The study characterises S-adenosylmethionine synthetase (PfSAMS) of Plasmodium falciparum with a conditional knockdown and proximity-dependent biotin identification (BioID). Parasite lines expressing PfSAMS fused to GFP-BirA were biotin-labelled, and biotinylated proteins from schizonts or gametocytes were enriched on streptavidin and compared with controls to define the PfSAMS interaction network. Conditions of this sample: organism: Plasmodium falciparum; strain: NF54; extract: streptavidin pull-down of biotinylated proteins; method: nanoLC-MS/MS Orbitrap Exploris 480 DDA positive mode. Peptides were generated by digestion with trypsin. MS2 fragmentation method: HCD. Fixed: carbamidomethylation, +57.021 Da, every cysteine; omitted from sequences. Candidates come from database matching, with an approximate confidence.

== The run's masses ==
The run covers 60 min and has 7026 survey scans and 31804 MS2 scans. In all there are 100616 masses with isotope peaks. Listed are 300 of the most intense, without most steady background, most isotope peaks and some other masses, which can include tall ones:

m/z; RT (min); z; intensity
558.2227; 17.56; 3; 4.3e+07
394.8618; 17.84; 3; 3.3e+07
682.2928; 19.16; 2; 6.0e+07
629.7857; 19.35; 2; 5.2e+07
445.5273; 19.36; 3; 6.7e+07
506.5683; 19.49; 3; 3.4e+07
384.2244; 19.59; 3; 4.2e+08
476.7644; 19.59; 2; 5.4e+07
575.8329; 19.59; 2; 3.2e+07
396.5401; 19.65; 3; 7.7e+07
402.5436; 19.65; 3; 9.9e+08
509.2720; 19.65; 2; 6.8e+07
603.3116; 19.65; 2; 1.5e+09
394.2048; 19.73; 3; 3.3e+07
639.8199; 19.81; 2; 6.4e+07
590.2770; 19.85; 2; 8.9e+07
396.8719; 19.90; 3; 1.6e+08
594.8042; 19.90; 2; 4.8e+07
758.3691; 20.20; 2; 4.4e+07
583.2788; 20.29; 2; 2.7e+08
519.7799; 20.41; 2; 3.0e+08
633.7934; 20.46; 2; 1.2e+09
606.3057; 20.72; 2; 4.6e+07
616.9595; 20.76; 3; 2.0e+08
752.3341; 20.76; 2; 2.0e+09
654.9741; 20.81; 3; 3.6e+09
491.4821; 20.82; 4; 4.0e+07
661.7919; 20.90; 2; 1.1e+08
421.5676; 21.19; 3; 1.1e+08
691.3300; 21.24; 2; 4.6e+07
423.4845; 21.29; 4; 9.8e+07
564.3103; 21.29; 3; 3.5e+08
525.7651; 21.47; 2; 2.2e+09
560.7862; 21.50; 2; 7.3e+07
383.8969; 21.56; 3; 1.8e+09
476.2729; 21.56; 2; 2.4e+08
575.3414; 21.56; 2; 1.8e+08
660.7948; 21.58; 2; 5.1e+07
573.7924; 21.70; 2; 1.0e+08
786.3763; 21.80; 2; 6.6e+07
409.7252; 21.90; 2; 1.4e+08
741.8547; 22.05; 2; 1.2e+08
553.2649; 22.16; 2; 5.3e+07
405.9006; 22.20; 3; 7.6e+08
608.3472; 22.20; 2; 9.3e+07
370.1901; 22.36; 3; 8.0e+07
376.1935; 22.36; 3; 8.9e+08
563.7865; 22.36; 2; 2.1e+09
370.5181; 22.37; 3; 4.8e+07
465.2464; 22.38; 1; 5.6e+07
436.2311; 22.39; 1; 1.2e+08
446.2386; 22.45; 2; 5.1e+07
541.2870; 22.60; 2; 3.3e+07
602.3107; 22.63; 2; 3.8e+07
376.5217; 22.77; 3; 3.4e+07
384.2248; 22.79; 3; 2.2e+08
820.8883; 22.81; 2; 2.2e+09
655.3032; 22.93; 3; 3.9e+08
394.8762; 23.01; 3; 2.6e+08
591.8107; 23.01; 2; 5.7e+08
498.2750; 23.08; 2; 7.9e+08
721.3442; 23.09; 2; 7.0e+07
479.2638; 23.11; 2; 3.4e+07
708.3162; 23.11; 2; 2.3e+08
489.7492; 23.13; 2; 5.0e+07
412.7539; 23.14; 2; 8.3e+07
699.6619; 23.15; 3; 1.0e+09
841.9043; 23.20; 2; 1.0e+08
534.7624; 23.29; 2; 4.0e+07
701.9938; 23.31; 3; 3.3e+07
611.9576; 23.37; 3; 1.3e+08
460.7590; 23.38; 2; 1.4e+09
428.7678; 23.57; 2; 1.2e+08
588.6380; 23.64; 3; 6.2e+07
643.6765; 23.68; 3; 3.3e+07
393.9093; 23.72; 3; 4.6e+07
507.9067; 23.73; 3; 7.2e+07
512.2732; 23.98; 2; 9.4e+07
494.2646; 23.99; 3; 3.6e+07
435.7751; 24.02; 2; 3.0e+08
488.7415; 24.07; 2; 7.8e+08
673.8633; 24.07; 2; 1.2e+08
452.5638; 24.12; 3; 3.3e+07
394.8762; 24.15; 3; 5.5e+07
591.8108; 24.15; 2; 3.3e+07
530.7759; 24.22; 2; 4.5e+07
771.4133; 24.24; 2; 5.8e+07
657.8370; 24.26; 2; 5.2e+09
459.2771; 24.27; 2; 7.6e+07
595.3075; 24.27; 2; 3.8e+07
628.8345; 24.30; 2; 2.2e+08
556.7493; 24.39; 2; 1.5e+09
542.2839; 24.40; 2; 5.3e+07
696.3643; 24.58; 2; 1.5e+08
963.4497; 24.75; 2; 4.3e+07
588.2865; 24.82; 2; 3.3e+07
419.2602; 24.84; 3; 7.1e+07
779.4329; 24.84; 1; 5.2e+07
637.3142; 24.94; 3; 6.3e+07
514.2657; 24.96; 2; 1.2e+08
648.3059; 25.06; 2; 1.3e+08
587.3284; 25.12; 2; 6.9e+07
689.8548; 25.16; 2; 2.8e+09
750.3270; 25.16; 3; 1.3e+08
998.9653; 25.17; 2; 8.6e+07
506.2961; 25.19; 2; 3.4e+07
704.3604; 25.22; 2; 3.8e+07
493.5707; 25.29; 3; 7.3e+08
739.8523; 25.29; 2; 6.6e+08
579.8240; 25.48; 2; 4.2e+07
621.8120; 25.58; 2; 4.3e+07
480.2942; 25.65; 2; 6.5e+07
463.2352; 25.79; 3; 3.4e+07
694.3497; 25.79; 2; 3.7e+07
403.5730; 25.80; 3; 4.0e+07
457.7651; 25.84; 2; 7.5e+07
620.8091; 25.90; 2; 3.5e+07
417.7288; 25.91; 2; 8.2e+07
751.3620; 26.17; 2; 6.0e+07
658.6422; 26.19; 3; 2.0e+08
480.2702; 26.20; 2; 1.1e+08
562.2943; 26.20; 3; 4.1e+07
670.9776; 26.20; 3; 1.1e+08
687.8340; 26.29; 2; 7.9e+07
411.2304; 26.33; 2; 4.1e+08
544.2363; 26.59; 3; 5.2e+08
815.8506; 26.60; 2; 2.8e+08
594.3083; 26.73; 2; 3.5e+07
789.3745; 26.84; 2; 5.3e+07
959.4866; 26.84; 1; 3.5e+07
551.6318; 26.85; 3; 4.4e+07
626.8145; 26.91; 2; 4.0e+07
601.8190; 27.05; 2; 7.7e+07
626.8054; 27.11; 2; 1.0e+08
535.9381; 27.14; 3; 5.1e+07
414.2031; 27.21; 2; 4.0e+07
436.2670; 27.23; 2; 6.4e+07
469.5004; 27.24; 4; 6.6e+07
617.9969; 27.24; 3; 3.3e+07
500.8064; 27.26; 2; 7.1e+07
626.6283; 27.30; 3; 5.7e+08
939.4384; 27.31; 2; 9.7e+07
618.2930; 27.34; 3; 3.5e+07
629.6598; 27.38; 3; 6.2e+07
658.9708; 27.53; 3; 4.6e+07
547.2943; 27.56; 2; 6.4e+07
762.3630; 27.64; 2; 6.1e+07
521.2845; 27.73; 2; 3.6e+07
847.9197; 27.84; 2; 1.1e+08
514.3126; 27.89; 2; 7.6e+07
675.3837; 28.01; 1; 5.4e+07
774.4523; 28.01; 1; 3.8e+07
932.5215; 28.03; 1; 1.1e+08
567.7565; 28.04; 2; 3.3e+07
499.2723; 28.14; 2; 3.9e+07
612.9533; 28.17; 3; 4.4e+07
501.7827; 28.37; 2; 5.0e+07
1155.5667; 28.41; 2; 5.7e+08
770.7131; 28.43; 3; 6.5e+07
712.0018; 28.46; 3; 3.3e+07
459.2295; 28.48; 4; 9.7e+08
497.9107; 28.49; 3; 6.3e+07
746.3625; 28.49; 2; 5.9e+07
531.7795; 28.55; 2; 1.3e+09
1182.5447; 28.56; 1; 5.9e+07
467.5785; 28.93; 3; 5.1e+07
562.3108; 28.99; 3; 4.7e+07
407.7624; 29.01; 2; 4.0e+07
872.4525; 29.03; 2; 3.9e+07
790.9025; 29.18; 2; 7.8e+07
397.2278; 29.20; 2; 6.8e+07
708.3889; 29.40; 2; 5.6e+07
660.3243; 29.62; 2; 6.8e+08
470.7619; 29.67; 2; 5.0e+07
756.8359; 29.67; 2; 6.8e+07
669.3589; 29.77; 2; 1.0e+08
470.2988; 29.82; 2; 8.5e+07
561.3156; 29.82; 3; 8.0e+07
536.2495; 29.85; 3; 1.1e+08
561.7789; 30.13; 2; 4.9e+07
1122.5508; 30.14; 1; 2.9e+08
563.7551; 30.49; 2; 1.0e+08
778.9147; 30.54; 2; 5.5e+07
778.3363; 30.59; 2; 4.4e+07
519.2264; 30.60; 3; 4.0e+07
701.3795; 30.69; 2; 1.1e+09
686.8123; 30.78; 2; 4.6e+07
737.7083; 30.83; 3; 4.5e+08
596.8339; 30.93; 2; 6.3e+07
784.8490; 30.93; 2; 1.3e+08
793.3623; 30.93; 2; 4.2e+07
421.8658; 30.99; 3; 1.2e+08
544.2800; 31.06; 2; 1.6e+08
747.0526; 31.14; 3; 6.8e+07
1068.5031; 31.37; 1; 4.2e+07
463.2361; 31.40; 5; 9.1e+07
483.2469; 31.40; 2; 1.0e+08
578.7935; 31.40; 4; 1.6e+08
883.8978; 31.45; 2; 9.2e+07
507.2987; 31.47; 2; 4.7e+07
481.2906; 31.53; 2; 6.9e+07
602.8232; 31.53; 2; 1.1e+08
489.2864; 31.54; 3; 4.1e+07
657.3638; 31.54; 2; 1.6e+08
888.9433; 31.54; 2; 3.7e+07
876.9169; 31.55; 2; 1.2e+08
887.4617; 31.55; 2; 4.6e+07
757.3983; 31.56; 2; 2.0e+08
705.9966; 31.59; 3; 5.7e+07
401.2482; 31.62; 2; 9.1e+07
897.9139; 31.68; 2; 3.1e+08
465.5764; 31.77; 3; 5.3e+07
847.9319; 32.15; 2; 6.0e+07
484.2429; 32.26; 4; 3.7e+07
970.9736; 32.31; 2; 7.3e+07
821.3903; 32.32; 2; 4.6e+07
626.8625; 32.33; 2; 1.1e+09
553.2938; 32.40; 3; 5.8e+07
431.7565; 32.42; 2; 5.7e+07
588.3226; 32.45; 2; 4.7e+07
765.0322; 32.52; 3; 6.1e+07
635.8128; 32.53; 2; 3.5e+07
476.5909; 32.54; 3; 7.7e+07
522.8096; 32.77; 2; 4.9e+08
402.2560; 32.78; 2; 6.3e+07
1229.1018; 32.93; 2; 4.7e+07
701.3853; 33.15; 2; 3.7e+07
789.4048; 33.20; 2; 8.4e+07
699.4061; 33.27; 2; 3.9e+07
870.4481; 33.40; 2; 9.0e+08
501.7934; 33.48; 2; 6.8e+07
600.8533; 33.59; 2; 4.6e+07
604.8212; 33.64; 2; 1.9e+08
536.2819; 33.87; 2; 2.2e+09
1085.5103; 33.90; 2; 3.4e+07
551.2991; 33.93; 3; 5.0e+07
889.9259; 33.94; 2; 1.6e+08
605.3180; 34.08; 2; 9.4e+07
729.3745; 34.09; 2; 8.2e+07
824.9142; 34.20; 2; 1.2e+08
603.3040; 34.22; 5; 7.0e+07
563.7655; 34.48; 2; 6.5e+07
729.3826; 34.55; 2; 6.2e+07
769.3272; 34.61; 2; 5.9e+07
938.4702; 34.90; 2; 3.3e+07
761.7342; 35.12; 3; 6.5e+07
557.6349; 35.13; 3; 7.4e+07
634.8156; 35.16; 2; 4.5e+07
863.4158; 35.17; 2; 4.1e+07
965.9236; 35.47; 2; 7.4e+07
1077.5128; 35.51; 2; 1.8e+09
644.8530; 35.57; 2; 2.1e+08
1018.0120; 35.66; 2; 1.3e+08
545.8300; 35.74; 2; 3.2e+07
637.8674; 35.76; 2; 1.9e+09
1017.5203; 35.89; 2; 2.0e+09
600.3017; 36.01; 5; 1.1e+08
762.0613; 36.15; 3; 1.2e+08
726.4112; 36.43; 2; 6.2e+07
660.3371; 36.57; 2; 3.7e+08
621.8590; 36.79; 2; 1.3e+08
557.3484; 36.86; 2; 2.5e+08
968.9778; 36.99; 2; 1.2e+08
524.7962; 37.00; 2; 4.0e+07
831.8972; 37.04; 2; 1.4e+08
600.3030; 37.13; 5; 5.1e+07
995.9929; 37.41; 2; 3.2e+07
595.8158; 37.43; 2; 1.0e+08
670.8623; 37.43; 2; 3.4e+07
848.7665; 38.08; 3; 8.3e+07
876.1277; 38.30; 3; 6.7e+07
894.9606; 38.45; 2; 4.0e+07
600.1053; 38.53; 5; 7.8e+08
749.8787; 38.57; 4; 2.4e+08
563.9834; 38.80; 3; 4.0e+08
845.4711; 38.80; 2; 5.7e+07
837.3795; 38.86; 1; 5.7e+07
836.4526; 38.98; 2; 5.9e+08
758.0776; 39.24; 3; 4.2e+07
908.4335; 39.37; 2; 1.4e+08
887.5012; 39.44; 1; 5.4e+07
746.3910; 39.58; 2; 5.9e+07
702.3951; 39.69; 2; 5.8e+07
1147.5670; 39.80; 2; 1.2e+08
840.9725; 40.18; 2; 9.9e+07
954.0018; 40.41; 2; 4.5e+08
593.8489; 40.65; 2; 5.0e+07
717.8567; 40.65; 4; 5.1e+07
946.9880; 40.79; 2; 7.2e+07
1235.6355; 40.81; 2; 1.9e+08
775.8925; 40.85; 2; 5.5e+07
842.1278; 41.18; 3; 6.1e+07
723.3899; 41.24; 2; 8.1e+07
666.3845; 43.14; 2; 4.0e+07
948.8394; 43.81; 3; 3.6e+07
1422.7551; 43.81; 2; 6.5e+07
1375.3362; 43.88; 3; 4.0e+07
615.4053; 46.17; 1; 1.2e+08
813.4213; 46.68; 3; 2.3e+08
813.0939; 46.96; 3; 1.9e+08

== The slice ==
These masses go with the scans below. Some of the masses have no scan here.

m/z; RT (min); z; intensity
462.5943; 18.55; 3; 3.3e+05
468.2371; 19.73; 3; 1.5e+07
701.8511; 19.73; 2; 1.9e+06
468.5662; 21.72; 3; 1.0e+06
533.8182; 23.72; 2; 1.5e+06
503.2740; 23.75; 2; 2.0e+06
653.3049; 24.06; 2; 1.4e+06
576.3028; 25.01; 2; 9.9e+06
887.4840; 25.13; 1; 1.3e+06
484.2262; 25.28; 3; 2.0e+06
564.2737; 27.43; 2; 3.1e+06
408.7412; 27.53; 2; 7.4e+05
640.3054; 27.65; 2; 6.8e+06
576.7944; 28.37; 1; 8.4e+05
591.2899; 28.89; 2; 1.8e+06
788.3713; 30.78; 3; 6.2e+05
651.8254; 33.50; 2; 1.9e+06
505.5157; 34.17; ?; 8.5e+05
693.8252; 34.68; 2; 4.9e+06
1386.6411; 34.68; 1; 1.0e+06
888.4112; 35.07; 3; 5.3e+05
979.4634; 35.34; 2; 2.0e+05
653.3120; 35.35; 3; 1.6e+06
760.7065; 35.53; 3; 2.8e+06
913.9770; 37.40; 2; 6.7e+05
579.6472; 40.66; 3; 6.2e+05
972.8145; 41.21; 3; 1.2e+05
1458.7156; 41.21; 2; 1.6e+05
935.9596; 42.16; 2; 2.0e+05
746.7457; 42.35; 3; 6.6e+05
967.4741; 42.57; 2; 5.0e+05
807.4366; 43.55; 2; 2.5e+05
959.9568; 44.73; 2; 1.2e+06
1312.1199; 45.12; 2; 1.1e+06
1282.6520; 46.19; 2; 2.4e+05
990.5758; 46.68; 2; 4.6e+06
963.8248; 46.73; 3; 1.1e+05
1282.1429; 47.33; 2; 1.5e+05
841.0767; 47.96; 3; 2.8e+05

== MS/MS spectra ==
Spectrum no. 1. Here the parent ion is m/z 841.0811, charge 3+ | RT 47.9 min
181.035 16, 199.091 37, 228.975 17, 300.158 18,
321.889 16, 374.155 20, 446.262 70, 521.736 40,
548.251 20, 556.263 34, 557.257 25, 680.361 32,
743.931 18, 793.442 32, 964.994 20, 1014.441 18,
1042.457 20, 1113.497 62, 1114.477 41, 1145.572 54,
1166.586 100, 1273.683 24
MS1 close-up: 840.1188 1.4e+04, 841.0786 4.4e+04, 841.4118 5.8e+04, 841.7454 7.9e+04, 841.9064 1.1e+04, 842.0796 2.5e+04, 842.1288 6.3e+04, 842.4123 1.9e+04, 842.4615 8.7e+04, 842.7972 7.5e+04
Best match: no reliable match

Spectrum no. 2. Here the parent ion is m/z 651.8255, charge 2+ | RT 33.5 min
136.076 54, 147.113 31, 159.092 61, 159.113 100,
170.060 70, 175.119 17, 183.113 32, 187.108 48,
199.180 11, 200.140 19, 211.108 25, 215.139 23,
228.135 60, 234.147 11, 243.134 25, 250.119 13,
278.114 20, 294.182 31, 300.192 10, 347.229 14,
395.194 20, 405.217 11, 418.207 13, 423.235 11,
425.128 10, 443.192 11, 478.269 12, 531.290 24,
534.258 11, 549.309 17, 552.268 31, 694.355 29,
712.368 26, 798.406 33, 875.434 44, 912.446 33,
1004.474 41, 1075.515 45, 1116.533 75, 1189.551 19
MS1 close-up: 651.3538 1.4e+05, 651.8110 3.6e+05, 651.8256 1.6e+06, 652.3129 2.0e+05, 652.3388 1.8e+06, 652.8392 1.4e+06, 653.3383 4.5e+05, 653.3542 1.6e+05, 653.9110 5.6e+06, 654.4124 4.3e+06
Best match: LNYNFVEEFK (99%)
Assignments: 136.08: Y immonium; 147.11: y1; 200.14: a2; 211.11: b2-NH3; 228.14: b2; 294.18: y2; 405.22: y3-H2O; 534.26: y4-H2O; 552.27: y4; 798.41: y6; 912.45: y7; 1075.52: y8; 1189.55: y9
Further peaks fit a co-eluting peptide: SVIEYYAMLSK (2+, m/z 652.34): 187.11: b2; 234.15: y2; 300.19: b3; 347.23: y3; 478.27: y4; 549.31: y5; 712.37: y6; 875.43: y7; 1004.47: y8

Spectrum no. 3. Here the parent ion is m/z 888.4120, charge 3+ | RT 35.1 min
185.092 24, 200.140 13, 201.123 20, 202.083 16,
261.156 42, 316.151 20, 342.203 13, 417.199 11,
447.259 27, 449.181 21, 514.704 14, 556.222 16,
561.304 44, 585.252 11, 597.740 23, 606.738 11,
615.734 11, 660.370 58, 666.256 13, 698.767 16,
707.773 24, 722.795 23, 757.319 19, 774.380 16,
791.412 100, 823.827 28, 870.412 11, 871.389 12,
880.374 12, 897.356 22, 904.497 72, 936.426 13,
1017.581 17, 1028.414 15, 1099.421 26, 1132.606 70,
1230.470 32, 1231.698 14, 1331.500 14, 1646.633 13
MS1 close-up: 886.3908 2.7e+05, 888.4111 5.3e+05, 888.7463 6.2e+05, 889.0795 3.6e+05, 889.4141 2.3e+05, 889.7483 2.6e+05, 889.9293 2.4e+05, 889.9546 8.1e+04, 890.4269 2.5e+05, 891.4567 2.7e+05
Best match: SDPSSNHMNEMTTVDLIMVNSVNK (90%)
Assignments: 185.09: internal PS; 201.12: internal TV; 202.08: internal SN; 261.16: y2; 316.15: internal TVD; 342.20: internal DLI; 417.20: internal TTVD; 447.26: y4; 561.30: y5; 615.73: b11(2+); 660.37: y6; 666.26: b12(2+); 707.77: b13-H2O(2+); 757.32: b14-H2O(2+); 774.38: y7-NH3; 791.41: y7; 823.83: b15(2+); 880.37: b16(2+); 904.50: y8; 1017.58: y9; 1099.42: b10; 1132.61: y10; 1230.47: b11; 1331.50: b12; 1646.63: b15

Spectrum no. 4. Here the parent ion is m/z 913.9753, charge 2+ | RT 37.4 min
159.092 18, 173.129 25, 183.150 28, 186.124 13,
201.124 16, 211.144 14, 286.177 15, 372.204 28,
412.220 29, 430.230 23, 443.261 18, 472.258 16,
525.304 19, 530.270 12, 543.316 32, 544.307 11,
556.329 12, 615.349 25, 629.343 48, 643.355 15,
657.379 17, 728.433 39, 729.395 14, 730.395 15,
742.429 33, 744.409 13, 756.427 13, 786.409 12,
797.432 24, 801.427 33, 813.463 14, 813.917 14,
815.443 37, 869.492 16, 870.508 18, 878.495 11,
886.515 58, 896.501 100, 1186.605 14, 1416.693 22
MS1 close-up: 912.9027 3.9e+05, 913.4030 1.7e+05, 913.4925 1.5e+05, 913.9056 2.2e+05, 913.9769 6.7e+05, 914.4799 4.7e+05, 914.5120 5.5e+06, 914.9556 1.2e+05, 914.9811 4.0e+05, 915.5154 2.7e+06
Best match: SIPLTESEAEYTVFLK (60%)
Assignments: 173.13: a2; 201.12: b2; 813.92: y14(2+); 1186.61: y10; 1416.69: y12

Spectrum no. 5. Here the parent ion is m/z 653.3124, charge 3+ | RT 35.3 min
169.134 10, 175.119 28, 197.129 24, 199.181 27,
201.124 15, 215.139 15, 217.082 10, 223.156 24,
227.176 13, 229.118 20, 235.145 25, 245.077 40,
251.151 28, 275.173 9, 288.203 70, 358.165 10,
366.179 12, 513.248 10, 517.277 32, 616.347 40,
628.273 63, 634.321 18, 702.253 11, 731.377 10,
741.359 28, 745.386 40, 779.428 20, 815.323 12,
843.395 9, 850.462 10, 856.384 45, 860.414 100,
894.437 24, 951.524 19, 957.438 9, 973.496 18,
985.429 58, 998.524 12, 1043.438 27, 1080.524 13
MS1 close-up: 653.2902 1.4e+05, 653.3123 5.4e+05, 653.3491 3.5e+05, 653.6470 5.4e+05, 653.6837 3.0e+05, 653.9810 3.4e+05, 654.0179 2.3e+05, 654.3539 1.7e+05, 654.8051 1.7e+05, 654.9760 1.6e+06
Best match: HIDFDIDEIDEVNDLR (99%)
Assignments: 175.12: y1; 201.12: internal ID-CO; 217.08: internal DE-CO; 223.16: a2; 229.12: internal ID; 245.08: internal DE; 251.15: b2; 288.20: y2; 358.17: internal IDE; 366.18: b3; 513.25: b4; 517.28: y4; 616.35: y5; 628.27: b5; 741.36: b6; 745.39: y6; 843.40: y7-NH3; 856.38: b7; 860.41: y7; 957.44: a8; 973.50: y8; 985.43: b8
Further peaks fit a co-eluting peptide: KVNYEPYLTAYDLIGAK (3+, m/z 653.35): 275.17: y3; 634.32: b5; 731.38: b6; 779.43: y7; 894.44: b7; 951.52: y9

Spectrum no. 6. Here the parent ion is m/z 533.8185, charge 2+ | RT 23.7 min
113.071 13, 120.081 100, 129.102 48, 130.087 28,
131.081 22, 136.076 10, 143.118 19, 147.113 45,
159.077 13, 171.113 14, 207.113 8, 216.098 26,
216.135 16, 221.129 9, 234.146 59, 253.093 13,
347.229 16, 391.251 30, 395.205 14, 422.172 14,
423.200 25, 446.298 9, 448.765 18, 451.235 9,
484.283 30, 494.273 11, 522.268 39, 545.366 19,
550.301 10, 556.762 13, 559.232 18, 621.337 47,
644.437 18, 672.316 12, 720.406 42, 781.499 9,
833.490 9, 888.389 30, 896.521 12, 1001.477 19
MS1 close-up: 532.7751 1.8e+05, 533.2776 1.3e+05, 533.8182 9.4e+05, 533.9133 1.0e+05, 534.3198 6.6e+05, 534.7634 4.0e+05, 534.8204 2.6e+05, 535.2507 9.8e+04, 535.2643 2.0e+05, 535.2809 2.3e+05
Best match: VADHVVVISK (99%)
Assignments: 129.10: y1-H2O; 130.09: y1-NH3; 143.12: a2; 147.11: y1; 171.11: b2; 216.14: y2-H2O; 234.15: y2; 253.09: internal DH; 347.23: y3; 391.25: y7(2+); 395.21: a4; 423.20: b4; 446.30: y4; 448.77: y8(2+); 484.28: y9(2+); 494.27: a5; 522.27: b5; 545.37: y5; 621.34: b6; 644.44: y6; 720.41: b7; 781.50: y7; 833.49: b8; 896.52: y8

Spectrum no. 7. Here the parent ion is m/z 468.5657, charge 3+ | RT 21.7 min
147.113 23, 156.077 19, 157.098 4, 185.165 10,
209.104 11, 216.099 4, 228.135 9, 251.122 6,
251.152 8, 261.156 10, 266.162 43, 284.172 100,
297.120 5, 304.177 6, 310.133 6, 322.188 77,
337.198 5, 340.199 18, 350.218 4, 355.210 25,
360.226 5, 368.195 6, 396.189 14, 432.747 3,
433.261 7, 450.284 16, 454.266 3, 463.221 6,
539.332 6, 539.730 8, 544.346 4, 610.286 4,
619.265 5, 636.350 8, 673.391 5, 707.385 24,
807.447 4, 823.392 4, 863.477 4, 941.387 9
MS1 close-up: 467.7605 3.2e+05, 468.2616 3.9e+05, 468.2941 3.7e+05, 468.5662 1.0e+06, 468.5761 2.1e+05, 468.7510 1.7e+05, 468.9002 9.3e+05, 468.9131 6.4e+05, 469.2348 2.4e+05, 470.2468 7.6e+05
Best match: IVLHN(deam)SEFSDNK (80%)
Assignments: 147.11: y1; 185.17: a2; 261.16: y2; 463.22: y4; 539.73: y9(2+); 610.29: y5; 941.39: y8

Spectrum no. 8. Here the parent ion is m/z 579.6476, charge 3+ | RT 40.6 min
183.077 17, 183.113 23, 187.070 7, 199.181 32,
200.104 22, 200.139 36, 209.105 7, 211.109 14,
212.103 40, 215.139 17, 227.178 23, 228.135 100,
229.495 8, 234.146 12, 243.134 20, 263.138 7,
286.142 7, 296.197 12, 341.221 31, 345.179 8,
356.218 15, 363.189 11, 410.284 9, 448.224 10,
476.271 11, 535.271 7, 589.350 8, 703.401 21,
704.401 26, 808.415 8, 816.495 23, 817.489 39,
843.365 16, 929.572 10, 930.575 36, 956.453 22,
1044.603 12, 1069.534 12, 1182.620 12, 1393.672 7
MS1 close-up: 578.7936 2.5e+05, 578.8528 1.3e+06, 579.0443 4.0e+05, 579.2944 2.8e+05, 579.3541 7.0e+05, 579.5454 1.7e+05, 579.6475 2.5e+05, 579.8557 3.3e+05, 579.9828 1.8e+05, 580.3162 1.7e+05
Best match: AQELLLILEEHWDK (90%)
Assignments: 183.08: b2-NH3; 200.10: b2; 448.22: y3; 535.27: y8(2+); 843.37: y6; 956.45: y7; 1069.53: y8; 1182.62: y9
Further peaks fit a co-eluting peptide: LNIINLLESK (2+, m/z 578.85): 228.14: b2; 234.15: y2; 341.22: b3; 363.19: y3; 476.27: y4; 703.40: y6; 929.57: y8

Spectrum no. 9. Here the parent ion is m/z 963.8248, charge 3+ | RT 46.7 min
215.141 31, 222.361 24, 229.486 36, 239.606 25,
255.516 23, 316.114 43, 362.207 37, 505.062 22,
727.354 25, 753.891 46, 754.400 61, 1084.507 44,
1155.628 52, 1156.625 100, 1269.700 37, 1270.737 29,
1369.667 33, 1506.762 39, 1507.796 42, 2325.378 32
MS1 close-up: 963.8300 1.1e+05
Best match: not identified

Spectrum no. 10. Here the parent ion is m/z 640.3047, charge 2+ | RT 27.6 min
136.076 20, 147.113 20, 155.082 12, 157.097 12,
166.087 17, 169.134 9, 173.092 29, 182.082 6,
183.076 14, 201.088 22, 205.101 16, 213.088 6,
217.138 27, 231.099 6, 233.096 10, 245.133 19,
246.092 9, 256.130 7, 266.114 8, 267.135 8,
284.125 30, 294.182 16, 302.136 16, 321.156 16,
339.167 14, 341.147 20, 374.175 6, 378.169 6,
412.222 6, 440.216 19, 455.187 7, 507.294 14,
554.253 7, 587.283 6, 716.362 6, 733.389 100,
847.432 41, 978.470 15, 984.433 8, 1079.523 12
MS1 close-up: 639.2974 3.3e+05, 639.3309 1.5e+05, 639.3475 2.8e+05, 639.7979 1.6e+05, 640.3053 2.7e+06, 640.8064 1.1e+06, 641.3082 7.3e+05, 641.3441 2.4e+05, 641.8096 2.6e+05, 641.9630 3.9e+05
Best match: EATMNPENVFK (99%)
Assignments: 147.11: y1; 173.09: a2; 183.08: b2-H2O; 201.09: b2; 205.10: internal TM-CO; 233.10: internal TM; 246.09: internal MN; 284.13: b3-H2O; 294.18: y2; 302.14: b3; 341.15: internal NPE; 440.22: internal PENV; 455.19: internal NPEN; 507.29: y4; 587.28: internal PENVF; 716.36: y6-NH3; 733.39: y6; 847.43: y7; 978.47: y8; 1079.52: y9

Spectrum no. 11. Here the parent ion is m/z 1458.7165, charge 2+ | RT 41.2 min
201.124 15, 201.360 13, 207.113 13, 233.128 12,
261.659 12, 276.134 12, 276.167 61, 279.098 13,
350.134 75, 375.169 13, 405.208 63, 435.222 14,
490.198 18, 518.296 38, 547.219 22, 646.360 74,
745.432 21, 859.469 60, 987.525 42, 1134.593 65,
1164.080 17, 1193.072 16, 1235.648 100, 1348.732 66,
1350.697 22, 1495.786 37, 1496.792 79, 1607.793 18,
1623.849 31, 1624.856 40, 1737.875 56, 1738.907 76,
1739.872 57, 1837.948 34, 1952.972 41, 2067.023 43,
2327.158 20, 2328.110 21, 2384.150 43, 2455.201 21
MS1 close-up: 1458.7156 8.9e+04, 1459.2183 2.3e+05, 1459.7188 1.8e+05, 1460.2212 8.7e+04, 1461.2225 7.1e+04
Best match: AYDIAGPYNDVNQFLTFQNVQIETR (99%)
Assignments: 207.11: a2; 276.13: internal QF; 276.17: y2; 279.10: internal YD; 350.13: b3; 375.17: internal PYN; 405.21: y3; 490.20: internal PYND; 518.30: y4; 646.36: y5; 745.43: y6; 859.47: y7; 987.53: y8; 1134.59: y9; 1235.65: y10; 1348.73: y11; 1495.79: y12; 1623.85: y13; 1624.86: y13 isotope; 1737.88: y14

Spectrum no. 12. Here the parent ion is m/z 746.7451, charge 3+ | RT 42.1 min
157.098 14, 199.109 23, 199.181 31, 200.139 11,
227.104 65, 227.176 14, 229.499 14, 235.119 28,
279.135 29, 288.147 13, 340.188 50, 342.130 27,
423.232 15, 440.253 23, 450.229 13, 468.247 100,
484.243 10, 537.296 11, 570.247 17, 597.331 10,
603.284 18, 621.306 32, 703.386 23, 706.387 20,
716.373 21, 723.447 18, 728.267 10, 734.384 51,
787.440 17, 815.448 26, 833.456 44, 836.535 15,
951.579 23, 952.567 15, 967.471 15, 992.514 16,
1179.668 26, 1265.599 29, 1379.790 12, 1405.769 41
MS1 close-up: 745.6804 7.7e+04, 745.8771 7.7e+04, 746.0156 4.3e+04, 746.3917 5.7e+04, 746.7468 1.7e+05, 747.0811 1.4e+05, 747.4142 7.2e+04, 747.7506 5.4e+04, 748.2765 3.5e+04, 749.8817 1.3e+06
Best match: HPALSDIVPEDIDILNHLVK (90%)
Assignments: 235.12: b2; 288.15: b3-H2O; 342.13: internal PED; 484.24: internal PALSD; 603.28: b6-H2O; 621.31: b6; 703.39: y12(2+); 706.39: a7; 716.37: b7-H2O; 723.45: y6; 734.38: b7; 815.45: b8-H2O; 833.46: b8; 836.54: y7; 951.58: y8; 1179.67: y10; 1405.77: y12

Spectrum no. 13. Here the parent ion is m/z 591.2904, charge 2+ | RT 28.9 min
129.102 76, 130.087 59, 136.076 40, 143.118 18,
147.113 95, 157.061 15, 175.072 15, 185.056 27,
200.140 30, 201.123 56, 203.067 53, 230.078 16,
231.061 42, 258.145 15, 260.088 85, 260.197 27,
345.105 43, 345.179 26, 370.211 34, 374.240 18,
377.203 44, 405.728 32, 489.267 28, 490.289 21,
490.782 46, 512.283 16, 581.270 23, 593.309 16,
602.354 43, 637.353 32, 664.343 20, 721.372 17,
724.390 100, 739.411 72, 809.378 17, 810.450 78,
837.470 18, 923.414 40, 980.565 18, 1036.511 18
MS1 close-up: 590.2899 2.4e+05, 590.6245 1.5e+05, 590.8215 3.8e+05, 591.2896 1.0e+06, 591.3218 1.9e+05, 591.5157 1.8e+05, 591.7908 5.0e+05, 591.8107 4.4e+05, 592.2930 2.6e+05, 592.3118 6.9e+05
Best match: DDNISFLTEK (99%)
Assignments: 129.10: y1-H2O; 130.09: y1-NH3; 147.11: y1; 203.07: a2; 231.06: b2; 258.15: y2-H2O; 345.11: b3; 377.20: y3; 490.29: y4; 637.35: y5; 724.39: y6; 837.47: y7

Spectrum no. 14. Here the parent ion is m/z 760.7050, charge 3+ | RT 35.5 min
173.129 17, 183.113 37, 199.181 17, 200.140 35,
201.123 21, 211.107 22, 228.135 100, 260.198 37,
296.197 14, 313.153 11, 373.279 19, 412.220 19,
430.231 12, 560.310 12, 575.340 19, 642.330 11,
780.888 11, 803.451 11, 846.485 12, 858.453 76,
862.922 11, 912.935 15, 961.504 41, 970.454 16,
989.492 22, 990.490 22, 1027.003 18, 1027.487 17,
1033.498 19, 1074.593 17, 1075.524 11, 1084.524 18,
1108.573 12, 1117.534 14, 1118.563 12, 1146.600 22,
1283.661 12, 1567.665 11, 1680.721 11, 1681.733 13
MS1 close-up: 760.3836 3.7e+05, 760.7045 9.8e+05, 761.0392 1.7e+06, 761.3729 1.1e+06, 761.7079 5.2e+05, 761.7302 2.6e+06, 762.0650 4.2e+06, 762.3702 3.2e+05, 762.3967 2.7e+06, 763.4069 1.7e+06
Best match: none found

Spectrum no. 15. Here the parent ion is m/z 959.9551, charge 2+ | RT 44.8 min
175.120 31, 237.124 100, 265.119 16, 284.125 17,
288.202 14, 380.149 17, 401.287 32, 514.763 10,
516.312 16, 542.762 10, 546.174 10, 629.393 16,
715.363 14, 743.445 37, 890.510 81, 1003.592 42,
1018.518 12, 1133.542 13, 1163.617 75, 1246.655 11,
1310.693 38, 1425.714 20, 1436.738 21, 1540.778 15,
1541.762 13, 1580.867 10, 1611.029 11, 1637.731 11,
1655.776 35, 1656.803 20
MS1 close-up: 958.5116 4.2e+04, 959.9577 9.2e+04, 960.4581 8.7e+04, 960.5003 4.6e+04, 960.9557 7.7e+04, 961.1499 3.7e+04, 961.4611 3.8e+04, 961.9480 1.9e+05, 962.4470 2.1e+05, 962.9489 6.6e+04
Best match: TYDNDFCIFNLDIIR (99%)
Assignments: 175.12: y1; 237.12: a2; 265.12: b2; 288.20: y2; 380.15: b3; 401.29: y3; 516.31: y4; 629.39: y5; 743.45: y6; 890.51: y7; 1003.59: y8; 1163.62: y9; 1310.69: y10; 1425.71: y11; 1637.73: y13-NH3

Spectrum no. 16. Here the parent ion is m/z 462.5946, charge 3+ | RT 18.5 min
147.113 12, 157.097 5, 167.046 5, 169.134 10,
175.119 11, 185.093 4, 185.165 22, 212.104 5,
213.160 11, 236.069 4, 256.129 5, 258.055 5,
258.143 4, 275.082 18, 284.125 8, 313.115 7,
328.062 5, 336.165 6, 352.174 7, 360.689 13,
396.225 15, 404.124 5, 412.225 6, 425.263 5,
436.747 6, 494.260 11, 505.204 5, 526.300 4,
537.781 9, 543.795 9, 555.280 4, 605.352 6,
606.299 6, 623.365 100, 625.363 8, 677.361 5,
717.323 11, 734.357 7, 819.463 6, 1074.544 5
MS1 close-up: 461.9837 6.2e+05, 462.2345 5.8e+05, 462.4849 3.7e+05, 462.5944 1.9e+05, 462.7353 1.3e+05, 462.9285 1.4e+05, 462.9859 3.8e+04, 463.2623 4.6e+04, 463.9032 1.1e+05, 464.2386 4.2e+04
Best match: unassigned

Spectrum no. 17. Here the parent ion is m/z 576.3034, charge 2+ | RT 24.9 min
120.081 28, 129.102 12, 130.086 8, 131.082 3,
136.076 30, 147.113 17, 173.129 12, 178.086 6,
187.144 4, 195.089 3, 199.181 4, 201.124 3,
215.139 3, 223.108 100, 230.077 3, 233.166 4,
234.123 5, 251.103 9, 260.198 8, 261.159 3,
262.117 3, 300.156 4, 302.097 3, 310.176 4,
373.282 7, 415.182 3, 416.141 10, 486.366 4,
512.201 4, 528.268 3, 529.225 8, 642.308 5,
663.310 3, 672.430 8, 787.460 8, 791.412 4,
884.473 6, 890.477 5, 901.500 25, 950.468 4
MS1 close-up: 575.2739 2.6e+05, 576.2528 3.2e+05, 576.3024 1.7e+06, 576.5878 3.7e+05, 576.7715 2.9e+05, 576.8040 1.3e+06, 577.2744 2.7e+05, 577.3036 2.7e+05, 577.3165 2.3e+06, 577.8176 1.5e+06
Best match: SYNDGEIIIK (99%)
Assignments: 129.10: y1-H2O; 130.09: y1-NH3; 136.08: Y immonium; 147.11: y1; 223.11: a2; 230.08: internal ND; 251.10: b2; 260.20: y2; 300.16: internal GEI; 302.10: internal DGE; 373.28: y3; 415.18: internal DGEI; 416.14: internal NDGE; 486.37: y4; 672.43: y6; 787.46: y7; 884.47: y8-NH3; 901.50: y8

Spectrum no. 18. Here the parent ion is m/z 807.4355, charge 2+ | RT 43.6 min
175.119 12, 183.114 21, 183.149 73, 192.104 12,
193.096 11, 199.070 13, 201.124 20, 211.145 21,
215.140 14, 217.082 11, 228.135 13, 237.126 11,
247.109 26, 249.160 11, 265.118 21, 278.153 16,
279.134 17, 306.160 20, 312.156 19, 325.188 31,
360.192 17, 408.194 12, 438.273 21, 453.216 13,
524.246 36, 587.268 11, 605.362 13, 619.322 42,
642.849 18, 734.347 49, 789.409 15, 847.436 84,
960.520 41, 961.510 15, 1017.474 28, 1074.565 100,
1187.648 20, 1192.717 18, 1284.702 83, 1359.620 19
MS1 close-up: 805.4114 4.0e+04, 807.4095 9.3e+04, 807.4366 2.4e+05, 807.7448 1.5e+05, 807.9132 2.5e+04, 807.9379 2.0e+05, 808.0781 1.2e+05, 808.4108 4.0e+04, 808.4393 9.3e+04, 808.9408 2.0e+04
Best match: LSEPINIIDALEMR (99%)
Assignments: 175.12: y1; 183.11: b2-H2O; 183.15: internal PI-CO; 199.07: internal SE-H2O; 201.12: b2; 211.15: internal PI; 217.08: internal SE; 228.14: internal IN; 306.16: y2; 312.16: b3-H2O; 325.19: internal PIN; 438.27: internal PINI; 619.32: y5; 642.85: y11(2+); 734.35: y6; 847.44: y7; 960.52: y8; 1074.57: y9; 1187.65: y10; 1284.70: y11

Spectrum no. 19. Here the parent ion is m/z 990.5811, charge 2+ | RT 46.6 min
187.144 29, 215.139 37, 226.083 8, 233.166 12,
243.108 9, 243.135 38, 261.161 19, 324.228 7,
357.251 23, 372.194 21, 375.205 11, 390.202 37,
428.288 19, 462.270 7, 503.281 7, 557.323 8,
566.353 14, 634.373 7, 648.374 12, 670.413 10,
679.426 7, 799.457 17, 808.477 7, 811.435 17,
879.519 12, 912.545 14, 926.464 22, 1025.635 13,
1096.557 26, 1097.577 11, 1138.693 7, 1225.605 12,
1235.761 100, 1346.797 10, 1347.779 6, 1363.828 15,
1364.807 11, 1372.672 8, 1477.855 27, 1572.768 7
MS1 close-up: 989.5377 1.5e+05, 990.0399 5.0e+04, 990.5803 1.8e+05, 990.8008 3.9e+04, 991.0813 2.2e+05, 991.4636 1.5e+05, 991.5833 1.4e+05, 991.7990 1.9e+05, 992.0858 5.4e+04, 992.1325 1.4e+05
Best match: EIFLNQPILLELEAPIK (99%)
Assignments: 215.14: a2; 233.17: internal IF-CO; 243.11: internal NQ; 243.14: b2; 261.16: internal IF; 324.23: internal PIL; 357.25: y3; 372.19: b3-H2O; 375.21: internal FLN; 390.20: b3; 428.29: y4; 503.28: b4; 557.32: y5; 566.35: internal PILLE; 670.41: y6; 799.46: y7; 912.55: y8; 1025.64: y9; 1138.69: y10; 1235.76: y11; 1346.80: y12-NH3; 1363.83: y12; 1477.86: y13

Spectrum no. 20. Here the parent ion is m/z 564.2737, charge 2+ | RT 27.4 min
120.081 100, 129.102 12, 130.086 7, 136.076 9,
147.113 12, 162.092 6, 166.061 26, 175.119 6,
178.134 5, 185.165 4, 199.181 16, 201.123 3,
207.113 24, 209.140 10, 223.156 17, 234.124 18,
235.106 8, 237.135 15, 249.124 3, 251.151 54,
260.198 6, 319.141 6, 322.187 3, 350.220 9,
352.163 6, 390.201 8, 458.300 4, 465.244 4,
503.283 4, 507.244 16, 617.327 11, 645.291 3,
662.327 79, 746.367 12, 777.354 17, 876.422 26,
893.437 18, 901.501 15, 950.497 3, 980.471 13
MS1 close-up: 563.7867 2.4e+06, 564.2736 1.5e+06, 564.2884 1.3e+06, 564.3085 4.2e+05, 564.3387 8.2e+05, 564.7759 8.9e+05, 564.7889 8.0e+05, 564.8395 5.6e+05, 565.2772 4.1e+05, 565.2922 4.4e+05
Best match: FSFENLNEK (99%)
Assignments: 120.08: F immonium; 129.10: y1-H2O; 130.09: y1-NH3; 147.11: y1; 207.11: a2; 235.11: b2; 390.20: y3; 503.28: y4; 617.33: y5; 746.37: y6; 893.44: y7; 980.47: y8
Further peaks fit a co-eluting peptide: LHVDPENFR (2+, m/z 563.79): 175.12: y1; 251.15: b2; 322.19: y2; 350.22: b3; 465.24: b4; 662.33: y5; 777.35: y6; 876.42: y7

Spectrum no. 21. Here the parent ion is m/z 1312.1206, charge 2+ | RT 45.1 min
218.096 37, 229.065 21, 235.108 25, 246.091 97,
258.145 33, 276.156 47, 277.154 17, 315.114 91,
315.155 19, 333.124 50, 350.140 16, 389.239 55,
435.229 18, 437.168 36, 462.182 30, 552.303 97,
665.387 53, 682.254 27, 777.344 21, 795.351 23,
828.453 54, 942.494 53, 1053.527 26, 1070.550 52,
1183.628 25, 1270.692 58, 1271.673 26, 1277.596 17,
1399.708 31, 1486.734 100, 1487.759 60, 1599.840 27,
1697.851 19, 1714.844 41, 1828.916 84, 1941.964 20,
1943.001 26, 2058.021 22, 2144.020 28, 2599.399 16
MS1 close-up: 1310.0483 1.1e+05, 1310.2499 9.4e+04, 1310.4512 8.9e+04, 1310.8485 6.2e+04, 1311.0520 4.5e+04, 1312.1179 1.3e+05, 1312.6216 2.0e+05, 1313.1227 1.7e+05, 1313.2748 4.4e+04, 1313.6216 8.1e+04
Best match: NMSFSDINDLSESIQNYLYLEK (99%)
Assignments: 218.10: a2; 229.07: b2-NH3; 235.11: internal SF; 246.09: b2; 258.15: y2-H2O; 276.16: y2; 277.15: internal YL; 315.11: b3-H2O; 333.12: b3; 389.24: y3; 437.17: internal SFSD; 462.18: b4-H2O; 552.30: y4; 665.39: y5; 682.25: b6; 828.45: y6; 942.49: y7; 1053.53: y8-NH3; 1070.55: y8; 1183.63: y9; 1399.71: y11; 1486.73: y12; 1599.84: y13; 1697.85: y14-NH3; 1714.84: y14; 1828.92: y15; 1941.96: y16; 2144.02: y18

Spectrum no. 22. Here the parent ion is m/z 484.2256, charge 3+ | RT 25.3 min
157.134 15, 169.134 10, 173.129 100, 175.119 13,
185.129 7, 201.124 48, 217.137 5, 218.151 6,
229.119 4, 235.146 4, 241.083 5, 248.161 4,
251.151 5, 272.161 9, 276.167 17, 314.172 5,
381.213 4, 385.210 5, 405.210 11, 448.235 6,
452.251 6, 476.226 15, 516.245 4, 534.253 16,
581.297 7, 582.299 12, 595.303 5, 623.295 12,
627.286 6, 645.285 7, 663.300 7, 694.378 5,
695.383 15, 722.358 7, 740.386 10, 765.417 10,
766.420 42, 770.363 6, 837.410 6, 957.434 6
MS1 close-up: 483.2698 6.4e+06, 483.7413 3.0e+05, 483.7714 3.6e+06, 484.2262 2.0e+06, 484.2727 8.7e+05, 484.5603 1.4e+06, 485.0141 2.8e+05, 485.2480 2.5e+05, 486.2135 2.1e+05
Best match: ENIHFFEEETR (99%)
Assignments: 175.12: y1; 276.17: y2; 405.21: y3; 476.23: b4-H2O; 516.25: y4-H2O; 534.25: y4; 623.30: b5-H2O; 645.29: y5-H2O; 663.30: y5; 770.36: b6-H2O; 957.43: y7

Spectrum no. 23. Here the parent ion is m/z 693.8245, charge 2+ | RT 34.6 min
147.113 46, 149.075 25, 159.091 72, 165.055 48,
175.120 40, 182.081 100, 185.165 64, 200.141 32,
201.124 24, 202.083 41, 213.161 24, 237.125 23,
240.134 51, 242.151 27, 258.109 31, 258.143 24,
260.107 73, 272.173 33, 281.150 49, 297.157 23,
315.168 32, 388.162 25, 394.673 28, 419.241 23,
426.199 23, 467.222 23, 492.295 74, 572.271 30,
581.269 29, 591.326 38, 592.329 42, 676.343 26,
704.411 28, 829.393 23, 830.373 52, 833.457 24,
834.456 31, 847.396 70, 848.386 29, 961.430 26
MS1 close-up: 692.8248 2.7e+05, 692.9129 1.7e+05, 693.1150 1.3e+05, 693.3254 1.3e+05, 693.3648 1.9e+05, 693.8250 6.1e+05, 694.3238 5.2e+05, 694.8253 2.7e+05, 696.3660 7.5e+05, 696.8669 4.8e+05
Best match: NSLQEFGAMQVY (99%)
Assignments: 182.08: y1; 202.08: b2; 260.11: internal GAM; 281.15: y2; 297.16: b3-H2O; 315.17: b3; 426.20: b4-NH3; 572.27: b5; 829.39: b8-H2O; 830.37: b8-NH3; 847.40: b8

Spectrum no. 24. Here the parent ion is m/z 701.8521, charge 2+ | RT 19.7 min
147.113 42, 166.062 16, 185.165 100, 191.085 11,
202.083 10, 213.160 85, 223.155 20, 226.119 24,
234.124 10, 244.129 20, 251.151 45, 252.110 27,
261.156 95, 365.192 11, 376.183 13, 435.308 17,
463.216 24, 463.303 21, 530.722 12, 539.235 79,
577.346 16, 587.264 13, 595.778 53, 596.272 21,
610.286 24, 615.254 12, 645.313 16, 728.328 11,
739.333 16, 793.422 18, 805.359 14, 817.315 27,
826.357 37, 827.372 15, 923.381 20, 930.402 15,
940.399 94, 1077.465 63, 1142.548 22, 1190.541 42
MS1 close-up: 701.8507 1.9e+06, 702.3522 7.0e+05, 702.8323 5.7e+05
Best match: IVLHNSEFSDNK (99%)
Assignments: 147.11: y1; 185.17: a2; 202.08: internal NS; 213.16: b2; 223.16: internal LH-CO; 244.13: y2-NH3; 251.15: internal LH; 252.11: internal HN; 261.16: y2; 365.19: internal LHN; 376.18: y3; 435.31: a4; 463.22: y4; 463.30: b4; 530.72: y9-NH3(2+); 539.24: y9(2+); 577.35: b5; 587.26: y10-NH3(2+); 595.78: y10(2+); 610.29: y5; 645.31: y11(2+); 739.33: y6; 793.42: b7; 826.36: y7; 923.38: y8-NH3; 940.40: y8; 1077.47: y9; 1142.55: b10; 1190.54: y10

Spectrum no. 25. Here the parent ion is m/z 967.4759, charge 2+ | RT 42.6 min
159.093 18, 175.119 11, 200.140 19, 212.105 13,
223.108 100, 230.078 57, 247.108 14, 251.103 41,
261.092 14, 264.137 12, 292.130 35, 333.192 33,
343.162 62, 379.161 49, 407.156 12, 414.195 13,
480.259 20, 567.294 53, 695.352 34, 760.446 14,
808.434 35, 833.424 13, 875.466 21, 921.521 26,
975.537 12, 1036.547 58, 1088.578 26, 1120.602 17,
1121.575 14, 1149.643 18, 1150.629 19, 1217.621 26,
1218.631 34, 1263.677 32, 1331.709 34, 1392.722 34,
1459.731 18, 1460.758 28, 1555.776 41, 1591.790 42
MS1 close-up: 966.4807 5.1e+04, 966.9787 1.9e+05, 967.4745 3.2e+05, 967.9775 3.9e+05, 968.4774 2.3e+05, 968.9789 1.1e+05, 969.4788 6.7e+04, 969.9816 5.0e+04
Best match: SYQYENIDLLQSFWK (99%)
Assignments: 159.09: W immonium; 223.11: a2; 251.10: b2; 264.14: internal YQ-CO; 292.13: internal YQ; 333.19: y2; 343.16: internal NID; 379.16: b3; 407.16: internal YEN; 480.26: y3; 567.29: y4; 695.35: y5; 808.43: y6; 833.42: y13-H2O(2+); 921.52: y7; 1036.55: y8; 1149.64: y9; 1263.68: y10; 1392.72: y11; 1555.78: y12

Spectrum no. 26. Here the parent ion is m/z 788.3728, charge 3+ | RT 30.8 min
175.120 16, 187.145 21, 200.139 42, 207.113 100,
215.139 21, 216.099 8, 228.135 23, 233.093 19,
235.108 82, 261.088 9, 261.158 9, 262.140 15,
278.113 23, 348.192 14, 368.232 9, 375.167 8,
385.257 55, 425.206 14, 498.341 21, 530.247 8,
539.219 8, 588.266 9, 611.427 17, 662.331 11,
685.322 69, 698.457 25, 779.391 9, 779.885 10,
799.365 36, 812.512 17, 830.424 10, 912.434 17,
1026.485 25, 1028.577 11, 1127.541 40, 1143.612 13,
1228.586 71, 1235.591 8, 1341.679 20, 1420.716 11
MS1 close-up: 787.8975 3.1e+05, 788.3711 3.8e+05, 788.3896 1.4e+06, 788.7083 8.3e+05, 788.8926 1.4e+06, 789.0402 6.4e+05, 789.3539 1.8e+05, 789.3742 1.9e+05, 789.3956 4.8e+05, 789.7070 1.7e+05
Best match: YNTYYTHNYDDTNSLIPIR (99%)
Assignments: 175.12: y1; 261.09: b2-NH3; 278.11: b2; 368.23: y3-NH3; 385.26: y3; 498.34: y4; 611.43: y5; 698.46: y6; 779.39: y13(2+); 779.89: y13(2+) isotope; 812.51: y7; 1028.58: y9; 1143.61: y10; 1420.72: y12

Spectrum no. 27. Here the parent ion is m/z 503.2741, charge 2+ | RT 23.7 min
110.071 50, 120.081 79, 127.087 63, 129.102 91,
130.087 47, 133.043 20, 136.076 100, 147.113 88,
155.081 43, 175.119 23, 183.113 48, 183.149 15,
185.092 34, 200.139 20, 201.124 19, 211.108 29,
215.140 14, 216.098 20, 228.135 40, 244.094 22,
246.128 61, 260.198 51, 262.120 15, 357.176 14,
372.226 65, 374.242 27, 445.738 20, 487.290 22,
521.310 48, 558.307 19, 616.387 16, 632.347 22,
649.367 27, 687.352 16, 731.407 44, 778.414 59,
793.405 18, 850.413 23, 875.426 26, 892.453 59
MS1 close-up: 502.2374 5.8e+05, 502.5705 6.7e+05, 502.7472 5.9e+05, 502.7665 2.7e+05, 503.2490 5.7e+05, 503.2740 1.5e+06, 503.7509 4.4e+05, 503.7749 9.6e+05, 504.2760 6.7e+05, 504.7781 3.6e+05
Best match: LNEQFNLK (99%)
Assignments: 120.08: F immonium; 129.10: y1-H2O; 130.09: y1-NH3; 147.11: y1; 200.14: a2; 211.11: b2-NH3; 216.10: internal NE-CO; 228.14: b2; 244.09: internal NE; 260.20: y2; 262.12: internal FN; 357.18: b3; 374.24: y3; 521.31: y4; 632.35: y5-NH3; 649.37: y5; 778.41: y6; 875.43: y7-NH3; 892.45: y7
Further peaks fit a co-eluting peptide: GPYEWPGAK (2+, m/z 502.75): 155.08: b2; 372.23: y4; 558.31: y5; 687.35: y6; 850.41: y7

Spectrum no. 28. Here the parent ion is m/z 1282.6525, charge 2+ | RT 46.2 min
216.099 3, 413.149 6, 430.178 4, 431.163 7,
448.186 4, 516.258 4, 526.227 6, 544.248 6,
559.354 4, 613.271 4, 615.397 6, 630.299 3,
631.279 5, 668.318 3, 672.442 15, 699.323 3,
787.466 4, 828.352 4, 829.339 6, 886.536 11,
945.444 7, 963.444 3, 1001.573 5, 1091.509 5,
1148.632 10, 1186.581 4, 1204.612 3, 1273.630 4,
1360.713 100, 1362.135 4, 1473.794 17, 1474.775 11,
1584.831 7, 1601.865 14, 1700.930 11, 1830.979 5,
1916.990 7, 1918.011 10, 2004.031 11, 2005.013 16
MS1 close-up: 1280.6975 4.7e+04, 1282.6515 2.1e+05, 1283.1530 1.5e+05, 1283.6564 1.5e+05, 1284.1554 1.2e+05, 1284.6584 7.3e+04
Best match: QSMTLSSEVQIPDFDVDLGTILR (99%)
Assignments: 216.10: b2; 430.18: b4-H2O; 431.16: b4-NH3; 448.19: b4; 544.25: b5-NH3; 559.35: y5; 630.30: b6-H2O; 631.28: b6-NH3; 672.44: y6; 787.47: y7; 886.54: y8; 945.44: b9-H2O; 963.44: b9; 1001.57: y9; 1091.51: b10; 1148.63: y10; 1186.58: b11-H2O; 1273.63: precursor-H2O(2+); 1360.71: y12; 1473.79: y13; 1584.83: y14-NH3; 1601.87: y14; 1700.93: y15; 1916.99: y17; 2004.03: y18

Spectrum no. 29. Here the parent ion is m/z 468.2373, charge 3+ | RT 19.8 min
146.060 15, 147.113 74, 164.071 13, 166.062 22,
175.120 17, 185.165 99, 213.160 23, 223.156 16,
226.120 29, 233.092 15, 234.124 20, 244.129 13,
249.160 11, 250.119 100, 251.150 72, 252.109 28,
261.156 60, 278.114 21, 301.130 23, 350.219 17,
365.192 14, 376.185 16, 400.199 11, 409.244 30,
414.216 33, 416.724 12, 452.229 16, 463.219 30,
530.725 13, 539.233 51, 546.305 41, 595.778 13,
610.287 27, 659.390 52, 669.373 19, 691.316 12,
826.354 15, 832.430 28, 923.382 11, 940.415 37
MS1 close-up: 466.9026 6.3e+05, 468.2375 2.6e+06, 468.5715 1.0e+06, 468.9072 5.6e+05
Same neutral mass as scan 24, in a different charge state and at about the same time. Shared peaks include scan 24's y2, y3, y4, y5, y7, y8, y9(2+) and y10(2+).
Best match: IVLHNSEFSDNK (99%)
Assignments: 147.11: y1; 185.17: a2; 213.16: b2; 223.16: internal LH-CO; 244.13: y2-NH3; 251.15: internal LH; 252.11: internal HN; 261.16: y2; 350.22: internal VLH; 365.19: internal LHN; 376.19: y3; 452.23: internal LHNS; 463.22: y4; 530.73: y9-NH3(2+); 539.23: y9(2+); 595.78: y10(2+); 610.29: y5; 826.35: y7; 923.38: y8-NH3; 940.42: y8

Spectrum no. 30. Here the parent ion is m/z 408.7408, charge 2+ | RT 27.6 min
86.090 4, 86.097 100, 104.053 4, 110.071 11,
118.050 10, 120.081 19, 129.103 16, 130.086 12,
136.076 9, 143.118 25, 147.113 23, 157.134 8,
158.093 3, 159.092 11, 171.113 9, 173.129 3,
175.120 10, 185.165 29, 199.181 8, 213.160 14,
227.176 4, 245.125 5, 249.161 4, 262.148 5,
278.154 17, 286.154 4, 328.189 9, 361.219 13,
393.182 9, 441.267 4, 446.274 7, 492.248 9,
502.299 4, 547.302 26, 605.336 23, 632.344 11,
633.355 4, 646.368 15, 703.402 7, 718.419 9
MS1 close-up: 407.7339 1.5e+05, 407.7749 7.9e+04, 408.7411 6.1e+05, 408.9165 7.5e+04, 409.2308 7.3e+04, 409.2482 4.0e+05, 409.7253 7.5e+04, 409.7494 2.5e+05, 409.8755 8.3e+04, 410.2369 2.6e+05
Best match: GLVWVSR (90%)
Assignments: 86.10: L/I immonium; 143.12: a2; 158.09: y1-NH3; 159.09: W immonium; 171.11: b2; 175.12: y1; 185.17: internal LV-CO; 213.16: internal LV; 245.13: y2-NH3; 262.15: y2; 286.15: internal VW; 361.22: y3; 547.30: y4; 646.37: y5

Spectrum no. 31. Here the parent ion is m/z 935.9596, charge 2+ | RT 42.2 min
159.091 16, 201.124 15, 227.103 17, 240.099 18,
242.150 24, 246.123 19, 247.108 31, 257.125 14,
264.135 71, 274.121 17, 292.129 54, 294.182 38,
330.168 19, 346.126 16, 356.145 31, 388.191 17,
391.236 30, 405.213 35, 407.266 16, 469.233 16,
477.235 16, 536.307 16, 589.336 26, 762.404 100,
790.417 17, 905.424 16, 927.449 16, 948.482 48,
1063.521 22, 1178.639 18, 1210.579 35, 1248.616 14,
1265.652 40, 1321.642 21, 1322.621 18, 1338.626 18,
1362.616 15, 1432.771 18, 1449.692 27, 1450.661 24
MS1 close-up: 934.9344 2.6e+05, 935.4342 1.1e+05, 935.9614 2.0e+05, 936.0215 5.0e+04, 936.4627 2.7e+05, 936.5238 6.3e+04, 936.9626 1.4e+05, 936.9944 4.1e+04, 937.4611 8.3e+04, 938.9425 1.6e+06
Best match: QYIQQFDWPEELFK (99%)
Assignments: 159.09: W immonium; 227.10: internal PE; 242.15: internal IQ; 257.13: internal QQ; 264.14: a2; 274.12: b2-H2O; 292.13: b2; 294.18: y2; 356.15: internal PEE; 388.19: b3-NH3; 405.21: b3; 407.27: y3; 469.23: internal PEEL; 536.31: y4; 762.40: y6; 905.42: b7-H2O; 927.45: precursor-NH3(2+); 948.48: y7; 1063.52: y8; 1210.58: y9; 1338.63: y10
Further peaks fit a co-eluting peptide: ETDFLSNTLNFPTPFK (2+, m/z 935.97): 346.13: b3; 391.24: y3; 589.34: y5; 1265.65: y11

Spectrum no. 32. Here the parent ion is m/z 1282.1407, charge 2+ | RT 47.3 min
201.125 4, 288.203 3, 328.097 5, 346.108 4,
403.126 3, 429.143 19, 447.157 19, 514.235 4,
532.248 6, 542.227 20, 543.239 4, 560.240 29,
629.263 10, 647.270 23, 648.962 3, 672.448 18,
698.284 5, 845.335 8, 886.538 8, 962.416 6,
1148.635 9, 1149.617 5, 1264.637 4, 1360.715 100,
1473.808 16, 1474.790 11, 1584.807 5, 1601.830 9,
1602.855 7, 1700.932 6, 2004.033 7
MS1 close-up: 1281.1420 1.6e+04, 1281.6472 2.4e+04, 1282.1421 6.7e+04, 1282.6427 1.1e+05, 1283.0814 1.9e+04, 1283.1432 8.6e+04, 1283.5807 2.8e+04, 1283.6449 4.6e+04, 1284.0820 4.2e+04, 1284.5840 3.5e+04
Relative to scan 28, this peptide measures about 1.02 Da lighter. Shared peaks include that scan's y6, y8, y10, y12, y13, y15 and y18. Shifted by that mass: scan 28's b4 to 447.16, b9 to 962.42.
Best match: (pyro)-QSM(ox)TLSSEVQIPDFDVDLGTILR (99%)
Assignments: 201.13: internal LS; 288.20: y2; 328.10: b3-H2O; 346.11: b3; 429.14: b4-H2O; 447.16: b4; 532.25: a5; 542.23: b5-H2O; 560.24: b5; 629.26: b6-H2O; 647.27: b6; 672.45: y6; 845.34: b8-H2O; 886.54: y8; 962.42: b9; 1148.64: y10; 1360.72: y12; 1473.81: y13; 1700.93: y15; 2004.03: y18

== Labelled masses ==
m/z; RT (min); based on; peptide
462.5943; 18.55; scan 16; unknown
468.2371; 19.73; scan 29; IVLHNSEFSDNK
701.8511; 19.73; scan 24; IVLHNSEFSDNK
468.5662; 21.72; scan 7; IVLHN(deam)SEFSDNK (uncertain)
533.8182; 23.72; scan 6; VADHVVVISK
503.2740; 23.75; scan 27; LNEQFNLK
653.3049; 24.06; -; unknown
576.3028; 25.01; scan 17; SYNDGEIIIK
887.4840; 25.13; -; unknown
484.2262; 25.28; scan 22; ENIHFFEEETR
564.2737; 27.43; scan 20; FSFENLNEK
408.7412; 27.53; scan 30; GLVWVSR
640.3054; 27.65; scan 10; EATMNPENVFK
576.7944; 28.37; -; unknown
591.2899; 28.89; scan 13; DDNISFLTEK
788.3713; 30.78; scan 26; YNTYYTHNYDDTNSLIPIR
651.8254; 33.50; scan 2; LNYNFVEEFK
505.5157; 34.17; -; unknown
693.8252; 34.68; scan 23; NSLQEFGAMQVY
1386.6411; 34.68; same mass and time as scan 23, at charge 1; NSLQEFGAMQVY
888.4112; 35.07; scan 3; SDPSSNHMNEMTTVDLIMVNSVNK
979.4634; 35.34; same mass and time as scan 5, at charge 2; HIDFDIDEIDEVNDLR
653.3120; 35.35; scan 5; HIDFDIDEIDEVNDLR
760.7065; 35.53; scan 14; unknown
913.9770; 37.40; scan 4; SIPLTESEAEYTVFLK (uncertain)
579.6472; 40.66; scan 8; AQELLLILEEHWDK
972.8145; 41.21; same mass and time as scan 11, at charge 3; AYDIAGPYNDVNQFLTFQNVQIETR
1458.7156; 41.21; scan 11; AYDIAGPYNDVNQFLTFQNVQIETR
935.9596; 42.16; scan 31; QYIQQFDWPEELFK
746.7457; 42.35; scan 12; HPALSDIVPEDIDILNHLVK
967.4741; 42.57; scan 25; SYQYENIDLLQSFWK
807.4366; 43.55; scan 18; LSEPINIIDALEMR
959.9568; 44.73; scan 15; TYDNDFCIFNLDIIR
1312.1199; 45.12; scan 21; NMSFSDINDLSESIQNYLYLEK
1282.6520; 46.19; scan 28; QSMTLSSEVQIPDFDVDLGTILR
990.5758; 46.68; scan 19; EIFLNQPILLELEAPIK
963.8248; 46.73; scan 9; unknown
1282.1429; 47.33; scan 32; (pyro)-QSM(ox)TLSSEVQIPDFDVDLGTILR
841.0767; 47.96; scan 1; unknown